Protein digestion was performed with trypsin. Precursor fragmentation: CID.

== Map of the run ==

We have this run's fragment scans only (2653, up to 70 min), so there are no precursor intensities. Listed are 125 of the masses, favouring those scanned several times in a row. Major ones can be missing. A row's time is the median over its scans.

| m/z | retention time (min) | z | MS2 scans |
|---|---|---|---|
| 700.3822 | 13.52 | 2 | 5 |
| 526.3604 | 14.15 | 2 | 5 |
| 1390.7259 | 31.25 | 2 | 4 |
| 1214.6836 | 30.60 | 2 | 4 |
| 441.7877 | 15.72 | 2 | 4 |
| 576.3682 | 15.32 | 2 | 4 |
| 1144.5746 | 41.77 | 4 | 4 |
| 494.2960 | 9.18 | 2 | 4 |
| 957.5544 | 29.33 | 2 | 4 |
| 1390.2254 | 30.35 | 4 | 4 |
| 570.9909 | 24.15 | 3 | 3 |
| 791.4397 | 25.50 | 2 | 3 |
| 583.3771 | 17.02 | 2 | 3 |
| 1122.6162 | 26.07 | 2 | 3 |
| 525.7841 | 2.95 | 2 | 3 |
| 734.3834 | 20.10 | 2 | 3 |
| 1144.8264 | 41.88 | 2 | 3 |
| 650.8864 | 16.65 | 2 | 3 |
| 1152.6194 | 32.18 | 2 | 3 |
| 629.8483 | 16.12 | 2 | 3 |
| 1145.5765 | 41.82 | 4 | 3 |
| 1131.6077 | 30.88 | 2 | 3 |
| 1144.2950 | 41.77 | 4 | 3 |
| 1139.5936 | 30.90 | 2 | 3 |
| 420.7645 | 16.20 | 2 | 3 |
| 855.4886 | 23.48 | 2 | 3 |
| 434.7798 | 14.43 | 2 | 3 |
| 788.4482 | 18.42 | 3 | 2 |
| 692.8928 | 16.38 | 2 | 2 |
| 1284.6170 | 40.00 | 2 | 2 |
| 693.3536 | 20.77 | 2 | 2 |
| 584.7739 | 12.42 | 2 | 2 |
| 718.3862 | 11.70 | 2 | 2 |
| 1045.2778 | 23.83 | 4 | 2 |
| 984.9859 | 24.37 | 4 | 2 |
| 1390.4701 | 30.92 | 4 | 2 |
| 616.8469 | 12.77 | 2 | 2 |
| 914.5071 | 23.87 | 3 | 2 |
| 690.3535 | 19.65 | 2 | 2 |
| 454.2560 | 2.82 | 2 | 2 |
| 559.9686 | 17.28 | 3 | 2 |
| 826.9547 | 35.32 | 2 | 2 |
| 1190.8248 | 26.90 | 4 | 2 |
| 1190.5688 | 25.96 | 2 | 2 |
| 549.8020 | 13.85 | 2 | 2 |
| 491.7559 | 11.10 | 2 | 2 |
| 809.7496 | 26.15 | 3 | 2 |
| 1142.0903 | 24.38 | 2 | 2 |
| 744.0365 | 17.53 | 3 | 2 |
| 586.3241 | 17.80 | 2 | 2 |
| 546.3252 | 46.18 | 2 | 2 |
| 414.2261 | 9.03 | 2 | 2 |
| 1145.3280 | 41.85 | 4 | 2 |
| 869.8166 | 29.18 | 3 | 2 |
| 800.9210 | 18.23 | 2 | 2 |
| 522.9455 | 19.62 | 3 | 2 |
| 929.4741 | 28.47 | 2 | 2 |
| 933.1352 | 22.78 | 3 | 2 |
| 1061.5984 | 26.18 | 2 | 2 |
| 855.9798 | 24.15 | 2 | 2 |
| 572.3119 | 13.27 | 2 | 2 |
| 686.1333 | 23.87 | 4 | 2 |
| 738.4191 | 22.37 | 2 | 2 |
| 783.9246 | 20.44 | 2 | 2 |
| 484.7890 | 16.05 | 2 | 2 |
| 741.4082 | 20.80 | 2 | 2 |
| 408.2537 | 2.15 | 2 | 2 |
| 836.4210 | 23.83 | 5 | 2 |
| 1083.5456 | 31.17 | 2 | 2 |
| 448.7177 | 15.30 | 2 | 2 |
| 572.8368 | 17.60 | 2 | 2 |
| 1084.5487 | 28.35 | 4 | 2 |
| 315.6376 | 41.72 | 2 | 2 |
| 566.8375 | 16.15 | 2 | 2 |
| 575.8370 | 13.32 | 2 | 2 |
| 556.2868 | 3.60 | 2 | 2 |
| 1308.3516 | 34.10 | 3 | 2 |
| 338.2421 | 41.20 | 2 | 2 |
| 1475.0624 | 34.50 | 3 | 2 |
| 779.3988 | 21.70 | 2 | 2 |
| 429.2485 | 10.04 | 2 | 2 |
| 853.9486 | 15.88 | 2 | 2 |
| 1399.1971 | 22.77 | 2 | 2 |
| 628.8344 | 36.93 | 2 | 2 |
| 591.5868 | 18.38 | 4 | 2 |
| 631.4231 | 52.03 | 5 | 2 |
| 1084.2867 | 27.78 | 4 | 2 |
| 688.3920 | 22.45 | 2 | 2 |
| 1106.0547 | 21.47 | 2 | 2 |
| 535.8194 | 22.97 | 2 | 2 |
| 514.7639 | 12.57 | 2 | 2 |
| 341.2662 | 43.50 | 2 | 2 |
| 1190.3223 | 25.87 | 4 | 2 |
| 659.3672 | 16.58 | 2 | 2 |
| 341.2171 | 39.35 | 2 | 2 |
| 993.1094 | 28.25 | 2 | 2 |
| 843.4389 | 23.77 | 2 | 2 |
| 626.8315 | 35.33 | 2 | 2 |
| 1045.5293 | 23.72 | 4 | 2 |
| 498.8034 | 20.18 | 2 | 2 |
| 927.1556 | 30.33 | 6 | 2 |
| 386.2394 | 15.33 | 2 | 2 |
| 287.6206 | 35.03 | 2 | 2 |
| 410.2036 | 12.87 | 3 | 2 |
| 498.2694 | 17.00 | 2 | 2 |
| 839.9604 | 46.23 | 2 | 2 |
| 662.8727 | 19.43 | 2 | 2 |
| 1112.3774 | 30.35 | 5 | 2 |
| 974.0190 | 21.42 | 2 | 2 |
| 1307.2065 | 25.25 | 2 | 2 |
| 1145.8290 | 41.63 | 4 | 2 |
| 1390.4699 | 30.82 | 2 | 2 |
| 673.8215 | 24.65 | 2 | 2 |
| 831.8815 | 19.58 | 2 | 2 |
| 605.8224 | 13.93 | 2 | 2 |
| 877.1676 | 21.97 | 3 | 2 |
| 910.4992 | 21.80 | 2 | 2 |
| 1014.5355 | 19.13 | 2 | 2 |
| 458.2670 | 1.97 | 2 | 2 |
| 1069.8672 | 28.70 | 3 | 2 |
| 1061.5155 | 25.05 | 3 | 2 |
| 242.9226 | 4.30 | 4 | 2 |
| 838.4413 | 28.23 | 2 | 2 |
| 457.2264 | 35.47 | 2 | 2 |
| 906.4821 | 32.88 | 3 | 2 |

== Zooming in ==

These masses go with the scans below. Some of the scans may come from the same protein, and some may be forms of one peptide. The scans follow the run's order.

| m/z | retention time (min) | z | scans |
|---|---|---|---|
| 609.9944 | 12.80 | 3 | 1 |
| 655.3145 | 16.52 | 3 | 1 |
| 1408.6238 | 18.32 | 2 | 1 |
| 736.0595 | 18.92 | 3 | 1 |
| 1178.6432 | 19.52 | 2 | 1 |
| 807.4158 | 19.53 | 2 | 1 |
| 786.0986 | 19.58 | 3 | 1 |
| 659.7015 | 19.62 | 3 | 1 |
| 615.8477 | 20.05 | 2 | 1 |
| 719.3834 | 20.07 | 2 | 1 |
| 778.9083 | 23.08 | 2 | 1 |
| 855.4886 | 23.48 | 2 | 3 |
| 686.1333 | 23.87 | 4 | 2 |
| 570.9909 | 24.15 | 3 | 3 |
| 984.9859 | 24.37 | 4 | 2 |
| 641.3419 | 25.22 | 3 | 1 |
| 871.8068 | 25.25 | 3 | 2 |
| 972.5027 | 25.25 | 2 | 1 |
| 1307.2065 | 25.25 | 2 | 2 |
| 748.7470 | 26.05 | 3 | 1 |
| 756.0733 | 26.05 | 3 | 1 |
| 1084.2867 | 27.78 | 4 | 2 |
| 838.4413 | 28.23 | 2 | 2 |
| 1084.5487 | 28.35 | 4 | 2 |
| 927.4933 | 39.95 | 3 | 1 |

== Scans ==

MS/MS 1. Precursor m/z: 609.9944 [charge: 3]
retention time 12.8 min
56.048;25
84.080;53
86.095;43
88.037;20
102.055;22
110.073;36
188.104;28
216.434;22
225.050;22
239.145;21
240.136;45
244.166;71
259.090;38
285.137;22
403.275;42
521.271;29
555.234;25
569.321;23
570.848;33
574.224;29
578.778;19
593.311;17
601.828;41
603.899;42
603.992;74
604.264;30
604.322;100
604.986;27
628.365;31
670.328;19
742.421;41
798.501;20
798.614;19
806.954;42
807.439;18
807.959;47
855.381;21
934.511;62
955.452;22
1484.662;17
Candidate: NTEEVDTEKKSPILPK (prob. 0.90)
Assigned peaks: {"Imm-K-NH3": 84.080, "Imm-L/I": 86.095, "Imm-E": 102.055, "a2": 188.104, "y2": 244.166, "b5-H2O": 555.234, "y10++": 570.848, "b10-H2O++": 578.778, "precursor-H2O+++": 603.992, "precursor-NH3+++": 604.322, "y11++": 628.365, "y13++": 742.421, "y14++": 806.954}

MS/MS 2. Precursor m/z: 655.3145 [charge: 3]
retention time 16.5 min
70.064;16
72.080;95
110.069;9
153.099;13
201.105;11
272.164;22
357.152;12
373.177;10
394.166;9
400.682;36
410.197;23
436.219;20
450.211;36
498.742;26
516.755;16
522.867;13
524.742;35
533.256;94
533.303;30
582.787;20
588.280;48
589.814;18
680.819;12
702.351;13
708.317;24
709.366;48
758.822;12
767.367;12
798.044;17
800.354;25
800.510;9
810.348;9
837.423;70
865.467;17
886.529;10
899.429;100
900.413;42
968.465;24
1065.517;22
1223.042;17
Candidate: SERGSAPDVPMQNYGSLR (prob. 0.90)
Assigned peaks: {"Imm-P": 70.064, "Imm-V": 72.080, "b3": 373.177, "b8++": 400.682, "b9++": 450.211, "b10++": 498.742, "y9-NH3++": 524.742, "y9++": 533.256, "y10++": 582.787, "b6": 588.280, "y6": 709.366, "b8": 800.354, "y7": 837.423, "b9": 899.429, "y8": 968.465, "y9": 1065.517}

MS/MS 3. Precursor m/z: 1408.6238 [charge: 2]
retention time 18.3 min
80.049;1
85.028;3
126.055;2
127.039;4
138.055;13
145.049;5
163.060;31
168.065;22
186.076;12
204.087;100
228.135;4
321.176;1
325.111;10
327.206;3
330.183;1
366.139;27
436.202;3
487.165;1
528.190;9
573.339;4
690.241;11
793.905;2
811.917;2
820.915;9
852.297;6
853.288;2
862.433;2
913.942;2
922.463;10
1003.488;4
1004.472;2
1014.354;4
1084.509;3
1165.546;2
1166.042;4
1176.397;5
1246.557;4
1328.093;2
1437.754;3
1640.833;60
Candidate: VQVFVTN(HexNAc2Hex6)LTDSSK (prob. 0.90)
Assigned peaks: {"HexNAc fragment": 138.055, "HexNAc-2H2O": 168.065, "HexNAc-H2O": 186.076, "HexNAc": 204.087, "b2": 228.135, "y3": 321.176, "b3": 327.206, "HexHexNAc": 366.139, "y4": 436.202, "Hex2HexNAc": 528.190, "b5": 573.339, "Y1++": 820.915, "Y2++": 922.463, "Y3++": 1003.488, "Y4++": 1084.509, "Y5++": 1165.546, "Y0": 1437.754, "Y1": 1640.833}

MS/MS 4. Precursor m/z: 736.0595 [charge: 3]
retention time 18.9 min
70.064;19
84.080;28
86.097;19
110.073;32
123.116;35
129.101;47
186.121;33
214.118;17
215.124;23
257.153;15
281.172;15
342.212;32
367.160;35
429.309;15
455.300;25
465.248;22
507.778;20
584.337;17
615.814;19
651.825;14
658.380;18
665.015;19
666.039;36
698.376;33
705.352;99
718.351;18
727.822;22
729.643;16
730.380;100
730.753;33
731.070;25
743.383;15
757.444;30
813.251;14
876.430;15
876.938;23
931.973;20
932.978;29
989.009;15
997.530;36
Candidate: NVKIETLPC(cam)HQEVELAAVR (prob. 0.90)
Assigned peaks: {"Imm-P": 70.064, "Imm-K-NH3": 84.080, "Imm-L/I": 86.097, "Imm-H": 110.073, "a2": 186.121, "b2": 214.118, "b3": 342.212, "b4": 455.300, "y9++": 507.778, "b5": 584.337, "b11-H2O++": 651.825, "y6": 658.380, "y17+++": 665.015, "precursor-NH3+++": 730.380, "y7": 757.444, "y15++": 876.430, "y15++ isotope": 876.938, "y16++": 932.978, "y9-NH3": 997.530}

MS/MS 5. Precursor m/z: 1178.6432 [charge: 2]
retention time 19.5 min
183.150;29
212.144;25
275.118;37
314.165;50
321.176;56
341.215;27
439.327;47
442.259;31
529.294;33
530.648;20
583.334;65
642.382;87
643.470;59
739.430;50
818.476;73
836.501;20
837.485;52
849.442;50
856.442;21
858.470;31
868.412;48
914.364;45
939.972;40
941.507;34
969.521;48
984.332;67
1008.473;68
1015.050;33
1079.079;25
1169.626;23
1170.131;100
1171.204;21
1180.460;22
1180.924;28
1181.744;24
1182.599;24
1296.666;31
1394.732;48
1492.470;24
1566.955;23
Candidate: SIKAEIPPC(cam)KEETNLIIVSSK (prob. 0.90)
Assigned peaks: {"y3": 321.176, "int(NLI)": 341.215, "int(LIIV)": 439.327, "b5": 529.294, "b6": 642.382, "b7": 739.430, "b8-H2O": 818.476, "b8": 836.501, "y15-NH3++": 849.442, "precursor-H2O++": 1169.626, "precursor-NH3++": 1170.131}

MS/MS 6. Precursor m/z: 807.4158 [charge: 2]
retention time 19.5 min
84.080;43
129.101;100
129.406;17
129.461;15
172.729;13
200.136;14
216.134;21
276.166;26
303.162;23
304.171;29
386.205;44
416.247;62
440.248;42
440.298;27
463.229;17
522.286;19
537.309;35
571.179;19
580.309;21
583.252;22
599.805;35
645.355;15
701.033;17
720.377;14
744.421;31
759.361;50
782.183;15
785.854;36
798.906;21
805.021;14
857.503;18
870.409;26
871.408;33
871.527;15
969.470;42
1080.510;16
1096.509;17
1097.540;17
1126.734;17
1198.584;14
Candidate: SSKITQVISSC(cam)FTR (prob. 0.99)
Assigned peaks: {"Imm-K-NH3": 84.080, "y2": 276.166, "b3": 303.162, "b4": 416.247, "y10++": 599.805, "b6": 645.355, "b7": 744.421, "precursor-NH3++": 798.906, "b8": 857.503, "y7": 870.409, "y8": 969.470, "y9-NH3": 1080.510, "y9": 1097.540, "y10": 1198.584}

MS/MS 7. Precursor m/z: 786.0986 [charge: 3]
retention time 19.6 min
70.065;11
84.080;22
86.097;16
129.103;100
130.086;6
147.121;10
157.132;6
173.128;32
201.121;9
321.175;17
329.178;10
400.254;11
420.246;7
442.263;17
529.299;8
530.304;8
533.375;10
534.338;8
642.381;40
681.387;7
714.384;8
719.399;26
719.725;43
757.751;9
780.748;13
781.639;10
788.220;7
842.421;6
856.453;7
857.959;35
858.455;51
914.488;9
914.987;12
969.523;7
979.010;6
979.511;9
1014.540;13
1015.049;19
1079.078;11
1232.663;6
Same neutral mass as scan 5, in a different charge state and at about the same time. Shared peaks include scan 5's b5, b6 and y3.
Candidate: SIKAEIPPC(cam)KEETNLIIVSSK (prob. 0.90)
Assigned peaks: {"Imm-P": 70.065, "Imm-K-NH3": 84.080, "Imm-L/I": 86.097, "y1-H2O": 129.103, "y1-NH3": 130.086, "a2": 173.128, "b2": 201.121, "y3": 321.175, "int(KAE)": 329.178, "b4": 400.254, "y4": 420.246, "int(IKAE)": 442.263, "b5": 529.299, "b6": 642.381, "y15++": 857.959, "y15++ isotope": 858.455, "y16++": 914.488, "y16++ isotope": 914.987, "y17++": 979.010, "y17++ isotope": 979.511, "y18++": 1014.540, "y18++ isotope": 1015.049, "y11": 1232.663}

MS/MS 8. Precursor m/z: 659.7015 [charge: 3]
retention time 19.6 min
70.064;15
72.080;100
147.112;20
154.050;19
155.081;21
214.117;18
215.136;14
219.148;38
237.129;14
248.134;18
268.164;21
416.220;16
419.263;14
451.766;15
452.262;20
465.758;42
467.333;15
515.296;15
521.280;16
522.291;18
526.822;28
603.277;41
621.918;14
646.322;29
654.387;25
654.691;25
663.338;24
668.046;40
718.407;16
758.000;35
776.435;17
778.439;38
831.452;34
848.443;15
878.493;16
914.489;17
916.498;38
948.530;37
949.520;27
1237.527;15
Candidate: VNAHVPVNVVATIQMKEK (prob. 0.99)
Assigned peaks: {"Imm-P": 70.064, "Imm-V": 72.080, "y1": 147.112, "b2": 214.117, "int(TI)": 215.136, "b8++": 416.220, "b9++": 465.758, "b10++": 515.296, "b5": 521.280, "y5-NH3": 646.322, "y5": 663.338, "y6": 776.435, "y14++": 778.439, "b8": 831.452, "y8": 948.530}

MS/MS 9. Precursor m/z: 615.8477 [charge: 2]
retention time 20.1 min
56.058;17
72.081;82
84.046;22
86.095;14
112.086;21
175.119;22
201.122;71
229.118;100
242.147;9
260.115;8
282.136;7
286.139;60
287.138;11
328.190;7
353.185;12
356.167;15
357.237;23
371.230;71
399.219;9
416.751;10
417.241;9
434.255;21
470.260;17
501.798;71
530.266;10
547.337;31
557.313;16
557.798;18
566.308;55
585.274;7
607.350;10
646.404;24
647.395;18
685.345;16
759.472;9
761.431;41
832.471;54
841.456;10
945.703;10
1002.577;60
Candidate: VEGLADVIMKR (prob. 0.99)
Assigned peaks: {"Imm-V": 72.081, "Imm-E-H2O": 84.046, "Imm-L/I": 86.095, "Imm-R-NH3": 112.086, "y1": 175.119, "a2": 201.122, "b2": 229.118, "int(GLA)": 242.147, "b3": 286.139, "a4": 371.230, "b4": 399.219, "y3": 434.255, "b5": 470.260, "y9++": 501.798, "y4": 547.337, "y10-H2O++": 557.313, "y10-NH3++": 557.798, "y10++": 566.308, "y5": 646.404, "y6": 761.431, "y7": 832.471, "y9": 1002.577}

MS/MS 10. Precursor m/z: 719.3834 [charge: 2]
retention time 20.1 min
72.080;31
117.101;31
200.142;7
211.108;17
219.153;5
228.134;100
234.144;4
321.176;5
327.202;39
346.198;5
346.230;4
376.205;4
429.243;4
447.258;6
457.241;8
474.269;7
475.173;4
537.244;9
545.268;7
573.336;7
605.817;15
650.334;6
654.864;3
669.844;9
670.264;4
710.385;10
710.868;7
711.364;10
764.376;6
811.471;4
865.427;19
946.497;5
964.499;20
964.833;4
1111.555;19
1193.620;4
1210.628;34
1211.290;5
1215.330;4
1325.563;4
Candidate: VQVFVTNLTDSSK (prob. 0.99)
Assigned peaks: {"Imm-V": 72.080, "a2": 200.142, "b2-NH3": 211.108, "b2": 228.134, "y2": 234.144, "y3": 321.176, "b3": 327.202, "int(VFVT)": 447.258, "b4-NH3": 457.241, "b4": 474.269, "y5": 537.244, "b5": 573.336, "y11++": 605.817, "y6": 650.334, "y12++": 669.844, "precursor-NH3++": 710.868, "precursor-NH3++ isotope": 711.364, "y7": 764.376, "y8": 865.427, "y9": 964.499, "y10": 1111.555, "y11": 1210.628}

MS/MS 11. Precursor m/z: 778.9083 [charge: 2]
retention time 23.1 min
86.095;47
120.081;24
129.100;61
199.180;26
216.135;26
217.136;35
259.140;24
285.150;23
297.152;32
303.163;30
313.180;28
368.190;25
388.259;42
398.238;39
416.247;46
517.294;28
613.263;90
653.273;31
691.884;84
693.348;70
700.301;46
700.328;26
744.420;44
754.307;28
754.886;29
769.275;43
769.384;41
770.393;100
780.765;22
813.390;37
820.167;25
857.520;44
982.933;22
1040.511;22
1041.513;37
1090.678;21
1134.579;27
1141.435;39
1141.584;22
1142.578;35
Against scan 6, the neutral mass is about 57.01 Da lighter. Recurring here: scan 6's b3, b4, b7 and b8. Moved by the same mass: scan 6's y7 to 813.390, y9 to 1040.511, y10 to 1141.584.
Candidate: SSKITQVISSCFTR (prob. 0.99)
Assigned peaks: {"Imm-L/I": 86.095, "Imm-F": 120.081, "int(SK)": 216.135, "y2-NH3": 259.140, "b3-H2O": 285.150, "b3": 303.163, "b4-H2O": 398.238, "b4": 416.247, "b5": 517.294, "y5": 613.263, "y12++": 691.884, "y6": 700.301, "b7": 744.420, "precursor-NH3++": 770.393, "y7": 813.390, "b8": 857.520, "y9": 1040.511, "b11": 1134.579, "y10": 1141.584}

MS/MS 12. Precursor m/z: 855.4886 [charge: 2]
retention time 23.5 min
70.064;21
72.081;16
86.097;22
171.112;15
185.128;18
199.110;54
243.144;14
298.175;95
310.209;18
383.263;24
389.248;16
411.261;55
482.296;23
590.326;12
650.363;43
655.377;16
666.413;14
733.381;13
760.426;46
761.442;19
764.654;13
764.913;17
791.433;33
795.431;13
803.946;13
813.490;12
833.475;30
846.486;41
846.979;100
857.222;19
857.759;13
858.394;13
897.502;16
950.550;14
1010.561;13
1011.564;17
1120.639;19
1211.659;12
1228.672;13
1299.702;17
Candidate: TPVLAAFLHGISNNKK (prob. 0.99)
Assigned peaks: {"Imm-P": 70.064, "Imm-V": 72.081, "Imm-L/I": 86.097, "a2": 171.112, "int(LA)": 185.128, "b2": 199.110, "int(NK)": 243.144, "b3": 298.175, "int(PVL)": 310.209, "a4": 383.263, "y3": 389.248, "b4": 411.261, "b5": 482.296, "y5": 590.326, "y12++": 650.363, "y7": 760.426, "b8": 813.490, "precursor-H2O++": 846.486, "precursor-NH3++": 846.979, "y8": 897.502, "b9": 950.550, "y9": 1010.561, "b11": 1120.639, "y11-NH3": 1211.659, "y11": 1228.672, "y12": 1299.702}

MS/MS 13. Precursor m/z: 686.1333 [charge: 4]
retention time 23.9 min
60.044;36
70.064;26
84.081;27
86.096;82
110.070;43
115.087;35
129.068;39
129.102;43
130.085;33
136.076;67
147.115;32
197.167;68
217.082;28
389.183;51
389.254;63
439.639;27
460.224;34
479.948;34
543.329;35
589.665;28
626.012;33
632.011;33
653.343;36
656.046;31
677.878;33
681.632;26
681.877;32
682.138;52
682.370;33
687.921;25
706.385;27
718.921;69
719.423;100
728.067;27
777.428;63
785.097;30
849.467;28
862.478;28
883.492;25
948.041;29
Candidate: KFLPGYAAGASELPLKVHETAVMALK (prob. 0.90)
Assigned peaks: {"Imm-S": 60.044, "Imm-P": 70.064, "Imm-K-NH3": 84.081, "Imm-L/I": 86.096, "Imm-H": 110.070, "y1-H2O": 129.102, "y1-NH3": 130.085, "Imm-Y": 136.076, "y1": 147.115, "int(SE)": 217.082, "int(PGYA)": 389.183, "b3": 389.254, "b5": 543.329, "y18+++": 632.011, "b13++": 653.343, "precursor-H2O++++": 681.632, "precursor-NH3++++": 681.877, "b6": 706.385, "y13++": 718.921, "y13++ isotope": 719.423, "b7": 777.428, "y23+++": 785.097, "y8": 862.478, "y16++": 883.492}

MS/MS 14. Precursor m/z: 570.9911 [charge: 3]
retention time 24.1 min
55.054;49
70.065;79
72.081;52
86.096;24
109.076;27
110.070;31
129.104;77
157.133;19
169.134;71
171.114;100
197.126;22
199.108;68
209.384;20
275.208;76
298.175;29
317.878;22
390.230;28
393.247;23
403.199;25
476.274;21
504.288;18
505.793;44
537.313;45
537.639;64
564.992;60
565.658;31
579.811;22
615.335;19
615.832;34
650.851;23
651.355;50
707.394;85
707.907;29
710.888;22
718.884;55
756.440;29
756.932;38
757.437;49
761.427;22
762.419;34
Relative to scan 12, this peptide measures about 0.99 Da heavier. Shared peaks include that scan's b2 and b3. Moved by the same mass, divided by the ion's charge: that scan's y3 to 390.230, y7 to 761.427, y12++ to 650.851.
Candidate: TPVLAAFLHGISNN(deam)KK (prob. 0.90) / TPVLAAFLHGISN(deam)NKK (prob. 0.10)
The doubt is over which residue is modified.
Assigned peaks under the best match: {"Imm-P": 70.065, "Imm-V": 72.081, "Imm-L/I": 86.096, "Imm-H": 110.070, "y1-H2O": 129.104, "int(PV-CO)": 169.134, "a2": 171.114, "int(PV)": 197.126, "b2": 199.108, "y2": 275.208, "b3": 298.175, "y3": 390.230, "b4-H2O": 393.247, "b10++": 504.288, "precursor-H2O+++": 564.992, "y10++": 579.811, "y11++": 615.335, "y12++": 650.851, "y13++": 707.394, "b14++": 718.884, "y14++": 756.932, "y14++ isotope": 757.437, "y7": 761.427}

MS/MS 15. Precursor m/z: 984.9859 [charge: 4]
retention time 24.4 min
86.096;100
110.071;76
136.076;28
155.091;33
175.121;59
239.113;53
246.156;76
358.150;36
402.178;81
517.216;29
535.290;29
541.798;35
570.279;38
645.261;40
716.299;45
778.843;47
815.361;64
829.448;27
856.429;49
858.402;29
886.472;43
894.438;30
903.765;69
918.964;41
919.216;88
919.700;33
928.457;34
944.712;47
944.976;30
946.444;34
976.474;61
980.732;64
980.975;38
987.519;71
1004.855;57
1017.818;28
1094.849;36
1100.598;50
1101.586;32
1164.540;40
Candidate: YTHNEAVITQAEVEEVHQFTPFHEITGGNAIVEAR (prob. 0.90)
Assigned peaks: {"Imm-L/I": 86.096, "Imm-H": 110.071, "Imm-Y": 136.076, "y1": 175.121, "int(TH)": 239.113, "y2": 246.156, "b3": 402.178, "y11-H2O++": 541.798, "b10-H2O++": 570.279, "b5": 645.261, "b6": 716.299, "b7": 815.361, "y8": 829.448, "y16++": 856.429, "y9": 886.472, "y24+++": 903.765, "b8": 928.457, "b24+++": 946.444, "precursor-NH3++++": 980.732, "precursor-NH3++++ isotope": 980.975, "y10": 987.519, "b26+++": 1017.818, "y11": 1100.598}

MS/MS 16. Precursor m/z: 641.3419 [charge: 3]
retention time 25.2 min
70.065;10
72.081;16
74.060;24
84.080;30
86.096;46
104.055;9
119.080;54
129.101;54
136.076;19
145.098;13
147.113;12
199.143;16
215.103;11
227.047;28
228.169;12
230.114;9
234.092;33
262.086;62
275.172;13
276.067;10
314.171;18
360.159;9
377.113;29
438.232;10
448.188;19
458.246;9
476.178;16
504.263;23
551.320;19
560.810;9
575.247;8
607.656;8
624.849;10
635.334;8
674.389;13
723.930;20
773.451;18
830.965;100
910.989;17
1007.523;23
Candidate: TC(cam)DVVVKLPDMILYQK (prob. 0.99)
Assigned peaks: {"Imm-P": 70.065, "Imm-V": 72.081, "y1++": 74.060, "Imm-K-NH3": 84.080, "Imm-L/I": 86.096, "Imm-M": 104.055, "y1-H2O": 129.101, "Imm-Y": 136.076, "y1": 147.113, "int(VV)": 199.143, "int(DV)": 215.103, "int(VK)": 228.169, "a2": 234.092, "b2": 262.086, "y2": 275.172, "int(C(cam)D)": 276.067, "int(DVV)": 314.171, "int(DMI)": 360.159, "b3": 377.113, "y3": 438.232, "a4": 448.188, "b8++": 458.246, "b4": 476.178, "y8++": 504.263, "y4": 551.320, "y9++": 560.810, "b5": 575.247, "y15+++": 607.656, "y10++": 624.849, "precursor-H2O+++": 635.334, "y11++": 674.389, "y12++": 723.930, "y13++": 773.451, "y14++": 830.965, "y15++": 910.989, "y8": 1007.523}

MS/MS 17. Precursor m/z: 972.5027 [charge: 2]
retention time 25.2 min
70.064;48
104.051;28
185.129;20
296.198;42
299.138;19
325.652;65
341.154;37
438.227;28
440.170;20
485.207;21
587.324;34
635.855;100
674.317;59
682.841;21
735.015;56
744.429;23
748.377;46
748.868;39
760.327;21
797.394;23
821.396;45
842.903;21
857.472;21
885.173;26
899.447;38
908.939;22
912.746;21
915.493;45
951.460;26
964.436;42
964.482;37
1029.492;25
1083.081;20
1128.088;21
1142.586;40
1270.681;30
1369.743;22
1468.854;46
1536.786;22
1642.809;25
Candidate: TC(cam)DVVVKLPDMILYQK with a sodium ion in place of a proton (+21.982 Da); the site is not settled (prob. 0.40)
Assigned peaks: {"Imm-P": 70.064, "Imm-M": 104.051, "y3": 438.227, "b6": 674.317, "b15++": 899.447, "b8": 915.493, "y8": 1029.492, "y9": 1142.586, "y10": 1270.681, "y11": 1369.743}

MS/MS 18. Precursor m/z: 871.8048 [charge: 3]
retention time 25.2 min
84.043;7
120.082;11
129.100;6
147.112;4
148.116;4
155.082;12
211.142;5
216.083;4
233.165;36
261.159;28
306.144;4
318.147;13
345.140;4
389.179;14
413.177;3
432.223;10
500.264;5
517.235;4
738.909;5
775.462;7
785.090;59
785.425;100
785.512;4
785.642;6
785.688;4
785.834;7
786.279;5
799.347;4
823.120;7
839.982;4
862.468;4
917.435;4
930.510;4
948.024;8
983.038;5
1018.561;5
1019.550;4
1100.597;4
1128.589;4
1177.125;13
Compared with scan 13, this peptide measures about 128.11 Da lighter. The peaks in common include that scan's y1, y8 and y23+++.
Candidate: FLPGYAAGASELPLKVHETAVMALK (prob. 0.90)
Assigned peaks: {"Imm-E-H2O": 84.043, "Imm-F": 120.082, "y1-H2O": 129.100, "y1": 147.112, "a2": 233.165, "b2": 261.159, "int(YAA)": 306.144, "int(GASE)": 345.140, "int(PGYA)": 389.179, "y9++": 500.264, "int(PGYAAG)": 517.235, "y14++": 775.462, "y23+++": 785.090, "y23+++ isotope": 785.425, "y15++": 839.982, "y8": 862.468, "b10-H2O": 917.435, "y19++": 983.038, "y20++": 1018.561, "y22++": 1128.589, "y23++": 1177.125}

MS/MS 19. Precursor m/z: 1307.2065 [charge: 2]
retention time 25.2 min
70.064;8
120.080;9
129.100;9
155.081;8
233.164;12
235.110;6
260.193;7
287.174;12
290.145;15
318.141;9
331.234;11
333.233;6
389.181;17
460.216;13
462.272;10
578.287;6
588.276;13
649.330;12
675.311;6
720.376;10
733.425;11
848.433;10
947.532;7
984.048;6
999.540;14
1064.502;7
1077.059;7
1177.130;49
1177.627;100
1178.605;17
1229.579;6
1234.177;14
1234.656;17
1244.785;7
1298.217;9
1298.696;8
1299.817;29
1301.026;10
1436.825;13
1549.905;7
Candidate: FLPGYAAGASELPLKVHETAVMALK (prob. 0.99)
Assigned peaks: {"Imm-P": 70.064, "Imm-F": 120.080, "y1-H2O": 129.100, "int(PG)": 155.081, "a2": 233.164, "y2": 260.193, "int(PGY)": 318.141, "y3": 331.234, "int(PGYA)": 389.181, "int(PGYAA)": 460.216, "y4": 462.272, "b5": 578.287, "b6": 649.330, "b7": 720.376, "y7": 733.425, "b9": 848.433, "y18++": 947.532, "y9": 999.540, "b11": 1064.502, "y23++": 1177.130, "b23++": 1177.627, "b24++": 1234.177, "precursor-H2O++": 1298.217, "precursor-NH3++": 1298.696, "y13": 1436.825, "y14": 1549.905}

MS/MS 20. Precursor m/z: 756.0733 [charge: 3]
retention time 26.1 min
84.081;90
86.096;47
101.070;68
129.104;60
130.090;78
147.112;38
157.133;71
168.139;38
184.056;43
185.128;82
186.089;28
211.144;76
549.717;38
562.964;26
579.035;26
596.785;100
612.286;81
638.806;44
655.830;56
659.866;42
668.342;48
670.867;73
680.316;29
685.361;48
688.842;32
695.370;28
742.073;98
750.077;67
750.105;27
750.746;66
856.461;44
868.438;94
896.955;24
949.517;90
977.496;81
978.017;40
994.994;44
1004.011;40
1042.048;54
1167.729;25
Candidate: ALQGWKELPTETPLVSAYLK + a sodium ion in place of a proton (+21.982 Da) (site open) (prob. 0.40)
Assigned peaks: {"Imm-K-NH3": 84.081, "Imm-L/I": 86.096, "Imm-Q": 101.070, "y1": 147.112, "a2": 157.133, "b2": 185.128, "b12++": 688.842, "b18++": 1004.011}

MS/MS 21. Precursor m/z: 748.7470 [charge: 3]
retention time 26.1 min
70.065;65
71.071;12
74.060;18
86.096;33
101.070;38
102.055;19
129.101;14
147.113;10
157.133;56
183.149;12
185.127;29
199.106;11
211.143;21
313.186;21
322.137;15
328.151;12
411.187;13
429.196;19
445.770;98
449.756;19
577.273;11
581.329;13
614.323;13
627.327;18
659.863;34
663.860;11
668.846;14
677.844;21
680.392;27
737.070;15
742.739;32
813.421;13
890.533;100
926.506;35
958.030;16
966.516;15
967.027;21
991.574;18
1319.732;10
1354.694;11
Candidate: ALQGWKELPTETPLVSAYLK (prob. 0.90)
Assigned peaks: {"Imm-P": 70.065, "y1++": 74.060, "Imm-L/I": 86.096, "Imm-Q": 101.070, "Imm-E": 102.055, "y1-H2O": 129.101, "y1": 147.113, "a2": 157.133, "int(LP-CO)": 183.149, "b2": 185.127, "int(PT)": 199.106, "int(LP)": 211.143, "b3": 313.186, "int(SAY)": 322.137, "int(PTE)": 328.151, "int(PTET)": 429.196, "y8++": 445.770, "y5": 581.329, "b11++": 627.327, "y12++": 659.863, "b12-H2O++": 668.846, "b12++": 677.844, "y6": 680.392, "precursor-H2O+++": 742.739, "b7": 813.421, "y8": 890.533, "b8": 926.506, "y17++": 966.516, "y9": 991.574, "b12": 1354.694}

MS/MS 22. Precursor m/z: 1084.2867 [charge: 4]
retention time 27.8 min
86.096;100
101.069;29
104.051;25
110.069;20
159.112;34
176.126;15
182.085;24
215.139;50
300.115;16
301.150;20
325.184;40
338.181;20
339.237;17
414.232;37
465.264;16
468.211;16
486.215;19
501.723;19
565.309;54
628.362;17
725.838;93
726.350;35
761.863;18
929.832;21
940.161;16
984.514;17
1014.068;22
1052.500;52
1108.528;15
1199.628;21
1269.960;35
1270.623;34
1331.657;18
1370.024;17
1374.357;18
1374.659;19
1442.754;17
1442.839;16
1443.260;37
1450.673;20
Candidate: LTQALTGQLSIPIKFEYSNGHVGNLMAPDSVSDDGLNIYR (prob. 0.60)
Assigned peaks: {"Imm-L/I": 86.096, "Imm-Q": 101.069, "Imm-M": 104.051, "Imm-H": 110.069, "b2": 215.139, "int(TQA)": 301.150, "b3-H2O": 325.184, "y2": 338.181, "int(PIK)": 339.237, "b4": 414.232, "int(PDSVS)": 486.215, "y4": 565.309, "b6": 628.362, "y13++": 725.838, "y9": 1052.500, "b22++": 1199.628, "y35+++": 1269.960, "b27++": 1442.754, "b27++ isotope": 1443.260, "y13": 1450.673}

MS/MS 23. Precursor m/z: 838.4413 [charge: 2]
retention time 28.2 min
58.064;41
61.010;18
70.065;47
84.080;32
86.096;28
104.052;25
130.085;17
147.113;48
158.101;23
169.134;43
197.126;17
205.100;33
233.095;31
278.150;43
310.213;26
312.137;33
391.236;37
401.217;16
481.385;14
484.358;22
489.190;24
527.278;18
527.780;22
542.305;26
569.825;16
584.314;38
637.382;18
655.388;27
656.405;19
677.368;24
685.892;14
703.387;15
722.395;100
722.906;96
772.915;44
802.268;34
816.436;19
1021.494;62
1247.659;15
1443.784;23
Candidate: MTPVLLPEAVPDIMK and a sodium ion in place of a proton (+21.982 Da), position not fixed by the fragments (prob. 0.90)
Assigned peaks: {"Imm-P": 70.065, "Imm-K-NH3": 84.080, "Imm-L/I": 86.096, "Imm-M": 104.052, "y1-NH3": 130.085, "y1": 147.113, "int(PV-CO)": 169.134, "int(PV)": 197.126, "a2": 205.100, "b2": 233.095, "y2": 278.150, "int(PVL)": 310.213, "b3-H2O": 312.137, "y3": 391.236, "b5": 542.305, "b6-H2O": 637.382, "b6": 655.388, "y13++": 722.395, "y14++": 772.915, "y9": 1021.494, "y11": 1247.659, "y13": 1443.784}

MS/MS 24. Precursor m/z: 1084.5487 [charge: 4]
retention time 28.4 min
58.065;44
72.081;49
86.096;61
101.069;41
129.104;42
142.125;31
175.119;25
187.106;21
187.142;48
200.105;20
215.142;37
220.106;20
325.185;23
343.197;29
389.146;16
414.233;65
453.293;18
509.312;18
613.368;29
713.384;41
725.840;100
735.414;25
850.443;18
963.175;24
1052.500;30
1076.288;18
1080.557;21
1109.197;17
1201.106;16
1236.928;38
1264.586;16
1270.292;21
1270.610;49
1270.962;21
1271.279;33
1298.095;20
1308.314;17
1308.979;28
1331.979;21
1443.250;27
Candidate: LTQALTGQLSIPIKFEYSN(deam)GHVGNLMAPDSVSDDGLNIYR (prob. 0.65) / LTQALTGQLSIPIKFEYSNGHVGN(deam)LMAPDSVSDDGLNIYR (prob. 0.15) / LTQALTGQLSIPIKFEYSNGHVGNLMAPDSVSDDGLNIYR with an M+1 precursor (prob. 0.05)
Assigned peaks under the best match: {"Imm-V": 72.081, "Imm-L/I": 86.096, "y1": 175.119, "int(SV)": 187.106, "a2": 187.142, "int(QA)": 200.105, "b2": 215.142, "b3-H2O": 325.185, "b3": 343.197, "b4": 414.233, "b5-H2O": 509.312, "y13++": 725.840, "y6": 735.414, "y7": 850.443, "y9": 1052.500, "y35+++": 1270.292, "y24++": 1298.095, "b27++": 1443.250}

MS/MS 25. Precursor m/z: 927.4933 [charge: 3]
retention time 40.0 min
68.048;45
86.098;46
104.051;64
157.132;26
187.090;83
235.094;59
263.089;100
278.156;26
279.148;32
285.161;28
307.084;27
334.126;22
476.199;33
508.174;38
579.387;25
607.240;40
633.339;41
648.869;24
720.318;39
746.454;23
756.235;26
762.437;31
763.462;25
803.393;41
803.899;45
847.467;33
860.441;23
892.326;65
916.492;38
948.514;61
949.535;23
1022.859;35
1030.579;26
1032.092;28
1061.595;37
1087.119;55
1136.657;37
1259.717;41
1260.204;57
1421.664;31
Candidate: MMAC(cam)AVIFGTRP(ox)ALALITTIANVAMK (prob. 0.40)
Assigned peaks: {"Imm-L/I": 86.098, "Imm-M": 104.051, "a2": 235.094, "b2": 263.089, "y2": 278.156, "b3": 334.126, "y6": 633.339, "b15++": 803.899, "y8": 847.467, "b16++": 860.441, "y9": 948.514, "y10": 1061.595, "y24++": 1259.717}

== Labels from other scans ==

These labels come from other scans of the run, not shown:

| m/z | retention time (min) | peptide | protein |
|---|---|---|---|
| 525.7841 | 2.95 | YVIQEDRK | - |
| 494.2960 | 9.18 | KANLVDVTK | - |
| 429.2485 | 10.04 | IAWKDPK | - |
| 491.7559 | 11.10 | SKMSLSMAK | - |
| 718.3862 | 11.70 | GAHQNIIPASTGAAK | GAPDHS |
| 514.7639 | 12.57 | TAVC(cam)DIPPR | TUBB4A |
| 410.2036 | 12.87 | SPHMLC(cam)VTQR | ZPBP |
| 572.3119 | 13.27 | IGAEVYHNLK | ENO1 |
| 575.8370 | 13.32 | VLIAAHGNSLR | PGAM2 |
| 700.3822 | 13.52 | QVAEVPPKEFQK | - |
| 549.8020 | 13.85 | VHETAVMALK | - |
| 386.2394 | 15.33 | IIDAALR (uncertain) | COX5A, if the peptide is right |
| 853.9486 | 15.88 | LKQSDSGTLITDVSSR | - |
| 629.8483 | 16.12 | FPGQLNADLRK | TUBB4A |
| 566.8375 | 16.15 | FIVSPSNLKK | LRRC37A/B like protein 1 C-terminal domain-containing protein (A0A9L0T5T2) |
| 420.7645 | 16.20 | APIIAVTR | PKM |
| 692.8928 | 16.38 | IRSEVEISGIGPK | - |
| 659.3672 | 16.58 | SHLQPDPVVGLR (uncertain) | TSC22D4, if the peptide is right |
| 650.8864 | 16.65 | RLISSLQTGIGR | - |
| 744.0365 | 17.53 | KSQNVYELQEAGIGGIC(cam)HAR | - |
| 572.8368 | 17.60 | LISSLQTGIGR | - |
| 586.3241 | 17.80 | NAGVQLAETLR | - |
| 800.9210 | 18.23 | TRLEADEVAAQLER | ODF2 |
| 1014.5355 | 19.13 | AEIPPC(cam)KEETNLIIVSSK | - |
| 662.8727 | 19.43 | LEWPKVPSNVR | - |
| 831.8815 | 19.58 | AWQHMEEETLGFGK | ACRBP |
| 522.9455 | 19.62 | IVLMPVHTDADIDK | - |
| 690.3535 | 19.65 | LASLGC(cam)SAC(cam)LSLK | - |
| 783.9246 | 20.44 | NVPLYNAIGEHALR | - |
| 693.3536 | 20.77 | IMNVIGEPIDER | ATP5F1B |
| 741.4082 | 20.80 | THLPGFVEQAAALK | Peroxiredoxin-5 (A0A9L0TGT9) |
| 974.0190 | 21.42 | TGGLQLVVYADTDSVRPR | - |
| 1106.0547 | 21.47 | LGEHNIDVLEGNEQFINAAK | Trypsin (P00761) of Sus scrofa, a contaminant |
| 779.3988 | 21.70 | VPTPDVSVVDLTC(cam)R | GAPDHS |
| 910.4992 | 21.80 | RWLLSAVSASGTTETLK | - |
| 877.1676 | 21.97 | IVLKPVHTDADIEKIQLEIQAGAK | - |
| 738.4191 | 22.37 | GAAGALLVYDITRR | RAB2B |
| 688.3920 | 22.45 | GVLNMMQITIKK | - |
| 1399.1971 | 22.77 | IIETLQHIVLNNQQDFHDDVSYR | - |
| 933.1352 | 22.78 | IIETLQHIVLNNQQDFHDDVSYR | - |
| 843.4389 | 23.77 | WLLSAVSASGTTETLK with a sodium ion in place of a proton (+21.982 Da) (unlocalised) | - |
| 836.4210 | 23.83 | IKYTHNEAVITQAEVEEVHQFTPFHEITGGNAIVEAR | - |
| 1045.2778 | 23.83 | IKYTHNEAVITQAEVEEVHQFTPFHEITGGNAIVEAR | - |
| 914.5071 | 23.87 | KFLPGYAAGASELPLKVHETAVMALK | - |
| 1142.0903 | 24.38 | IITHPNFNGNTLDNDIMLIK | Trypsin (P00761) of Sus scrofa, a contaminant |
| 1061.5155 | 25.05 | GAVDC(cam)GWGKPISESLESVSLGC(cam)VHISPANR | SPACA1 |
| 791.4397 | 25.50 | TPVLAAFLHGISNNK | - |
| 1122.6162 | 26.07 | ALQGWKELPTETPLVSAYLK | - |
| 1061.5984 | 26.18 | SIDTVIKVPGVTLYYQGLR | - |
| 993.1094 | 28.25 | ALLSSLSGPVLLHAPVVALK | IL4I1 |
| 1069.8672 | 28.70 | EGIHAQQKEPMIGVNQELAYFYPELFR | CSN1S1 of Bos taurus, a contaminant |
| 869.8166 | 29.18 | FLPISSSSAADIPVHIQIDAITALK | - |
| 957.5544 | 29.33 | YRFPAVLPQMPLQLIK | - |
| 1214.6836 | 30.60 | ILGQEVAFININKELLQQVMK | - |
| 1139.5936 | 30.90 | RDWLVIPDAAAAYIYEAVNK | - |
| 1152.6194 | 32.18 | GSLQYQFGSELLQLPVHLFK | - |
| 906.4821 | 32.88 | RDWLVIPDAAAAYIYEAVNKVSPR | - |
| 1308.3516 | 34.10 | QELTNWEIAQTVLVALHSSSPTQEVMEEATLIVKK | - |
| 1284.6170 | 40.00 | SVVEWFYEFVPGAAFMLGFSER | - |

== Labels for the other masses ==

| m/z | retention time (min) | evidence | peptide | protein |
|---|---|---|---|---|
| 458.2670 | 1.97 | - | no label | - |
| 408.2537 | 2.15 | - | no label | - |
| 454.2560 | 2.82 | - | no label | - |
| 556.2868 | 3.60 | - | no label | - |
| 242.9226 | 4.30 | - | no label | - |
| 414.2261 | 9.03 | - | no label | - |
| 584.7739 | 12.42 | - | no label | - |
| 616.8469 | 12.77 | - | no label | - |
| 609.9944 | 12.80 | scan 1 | NTEEVDTEKKSPILPK | - |
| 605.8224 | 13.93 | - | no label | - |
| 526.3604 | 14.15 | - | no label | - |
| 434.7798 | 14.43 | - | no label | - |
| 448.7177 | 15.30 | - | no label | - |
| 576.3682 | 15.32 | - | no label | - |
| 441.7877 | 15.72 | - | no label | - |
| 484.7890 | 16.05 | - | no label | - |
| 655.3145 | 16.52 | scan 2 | SERGSAPDVPMQNYGSLR | - |
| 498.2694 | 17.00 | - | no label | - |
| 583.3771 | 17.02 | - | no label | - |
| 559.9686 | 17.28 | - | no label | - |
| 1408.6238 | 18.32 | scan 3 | VQVFVTN(HexNAc2Hex6)LTDSSK | - |
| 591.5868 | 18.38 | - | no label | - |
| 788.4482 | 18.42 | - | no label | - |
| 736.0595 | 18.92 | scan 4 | NVKIETLPC(cam)HQEVELAAVR | - |
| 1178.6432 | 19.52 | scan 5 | SIKAEIPPC(cam)KEETNLIIVSSK | - |
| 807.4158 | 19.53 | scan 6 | SSKITQVISSC(cam)FTR | - |
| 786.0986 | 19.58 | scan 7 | SIKAEIPPC(cam)KEETNLIIVSSK | - |
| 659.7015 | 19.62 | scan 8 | VNAHVPVNVVATIQMKEK | - |
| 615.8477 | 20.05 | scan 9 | VEGLADVIMKR | - |
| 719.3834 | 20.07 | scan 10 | VQVFVTNLTDSSK | - |
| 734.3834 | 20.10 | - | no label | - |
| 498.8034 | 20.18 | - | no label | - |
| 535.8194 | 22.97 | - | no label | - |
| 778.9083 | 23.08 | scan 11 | SSKITQVISSCFTR | - |
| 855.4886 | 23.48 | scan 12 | TPVLAAFLHGISNNKK | - |
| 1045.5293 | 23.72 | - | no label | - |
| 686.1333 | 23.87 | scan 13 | KFLPGYAAGASELPLKVHETAVMALK | - |
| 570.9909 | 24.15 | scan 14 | TPVLAAFLHGISNN(deam)KK (site uncertain) | - |
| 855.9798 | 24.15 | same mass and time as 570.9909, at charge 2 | TPVLAAFLHGISNN(deam)KK (site uncertain) | - |
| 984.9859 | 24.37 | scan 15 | YTHNEAVITQAEVEEVHQFTPFHEITGGNAIVEAR | - |
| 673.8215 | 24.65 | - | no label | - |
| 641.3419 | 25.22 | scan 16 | TC(cam)DVVVKLPDMILYQK | - |
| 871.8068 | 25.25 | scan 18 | FLPGYAAGASELPLKVHETAVMALK | - |
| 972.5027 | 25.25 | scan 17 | TC(cam)DVVVKLPDMILYQK and a sodium ion in place of a proton (+21.982 Da), position not fixed by the fragments (only a guess) | - |
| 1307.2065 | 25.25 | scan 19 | FLPGYAAGASELPLKVHETAVMALK | - |
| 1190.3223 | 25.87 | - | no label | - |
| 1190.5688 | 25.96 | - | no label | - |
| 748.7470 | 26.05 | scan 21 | ALQGWKELPTETPLVSAYLK | - |
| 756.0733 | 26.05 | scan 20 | ALQGWKELPTETPLVSAYLK + a sodium ion in place of a proton (+21.982 Da) (site open) (only a guess) | - |
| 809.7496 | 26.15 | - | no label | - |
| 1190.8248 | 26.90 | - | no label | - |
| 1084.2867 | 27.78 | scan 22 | LTQALTGQLSIPIKFEYSNGHVGNLMAPDSVSDDGLNIYR (uncertain) | - |
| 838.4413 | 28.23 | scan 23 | MTPVLLPEAVPDIMK + a sodium ion in place of a proton (+21.982 Da) (site open) | - |
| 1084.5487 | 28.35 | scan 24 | LTQALTGQLSIPIKFEYSN(deam)GHVGNLMAPDSVSDDGLNIYR (modification uncertain) | - |
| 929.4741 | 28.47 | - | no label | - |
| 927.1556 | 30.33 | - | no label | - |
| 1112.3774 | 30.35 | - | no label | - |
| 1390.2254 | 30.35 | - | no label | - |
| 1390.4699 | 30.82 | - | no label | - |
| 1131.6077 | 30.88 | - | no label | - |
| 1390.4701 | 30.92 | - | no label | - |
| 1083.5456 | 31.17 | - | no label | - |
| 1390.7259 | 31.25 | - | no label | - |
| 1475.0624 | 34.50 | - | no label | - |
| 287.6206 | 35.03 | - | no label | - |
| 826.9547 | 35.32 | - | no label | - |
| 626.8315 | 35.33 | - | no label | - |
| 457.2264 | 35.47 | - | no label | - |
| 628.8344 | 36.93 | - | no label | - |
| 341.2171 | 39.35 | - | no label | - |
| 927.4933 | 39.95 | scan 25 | MMAC(cam)AVIFGTRP(ox)ALALITTIANVAMK (only a guess) | - |
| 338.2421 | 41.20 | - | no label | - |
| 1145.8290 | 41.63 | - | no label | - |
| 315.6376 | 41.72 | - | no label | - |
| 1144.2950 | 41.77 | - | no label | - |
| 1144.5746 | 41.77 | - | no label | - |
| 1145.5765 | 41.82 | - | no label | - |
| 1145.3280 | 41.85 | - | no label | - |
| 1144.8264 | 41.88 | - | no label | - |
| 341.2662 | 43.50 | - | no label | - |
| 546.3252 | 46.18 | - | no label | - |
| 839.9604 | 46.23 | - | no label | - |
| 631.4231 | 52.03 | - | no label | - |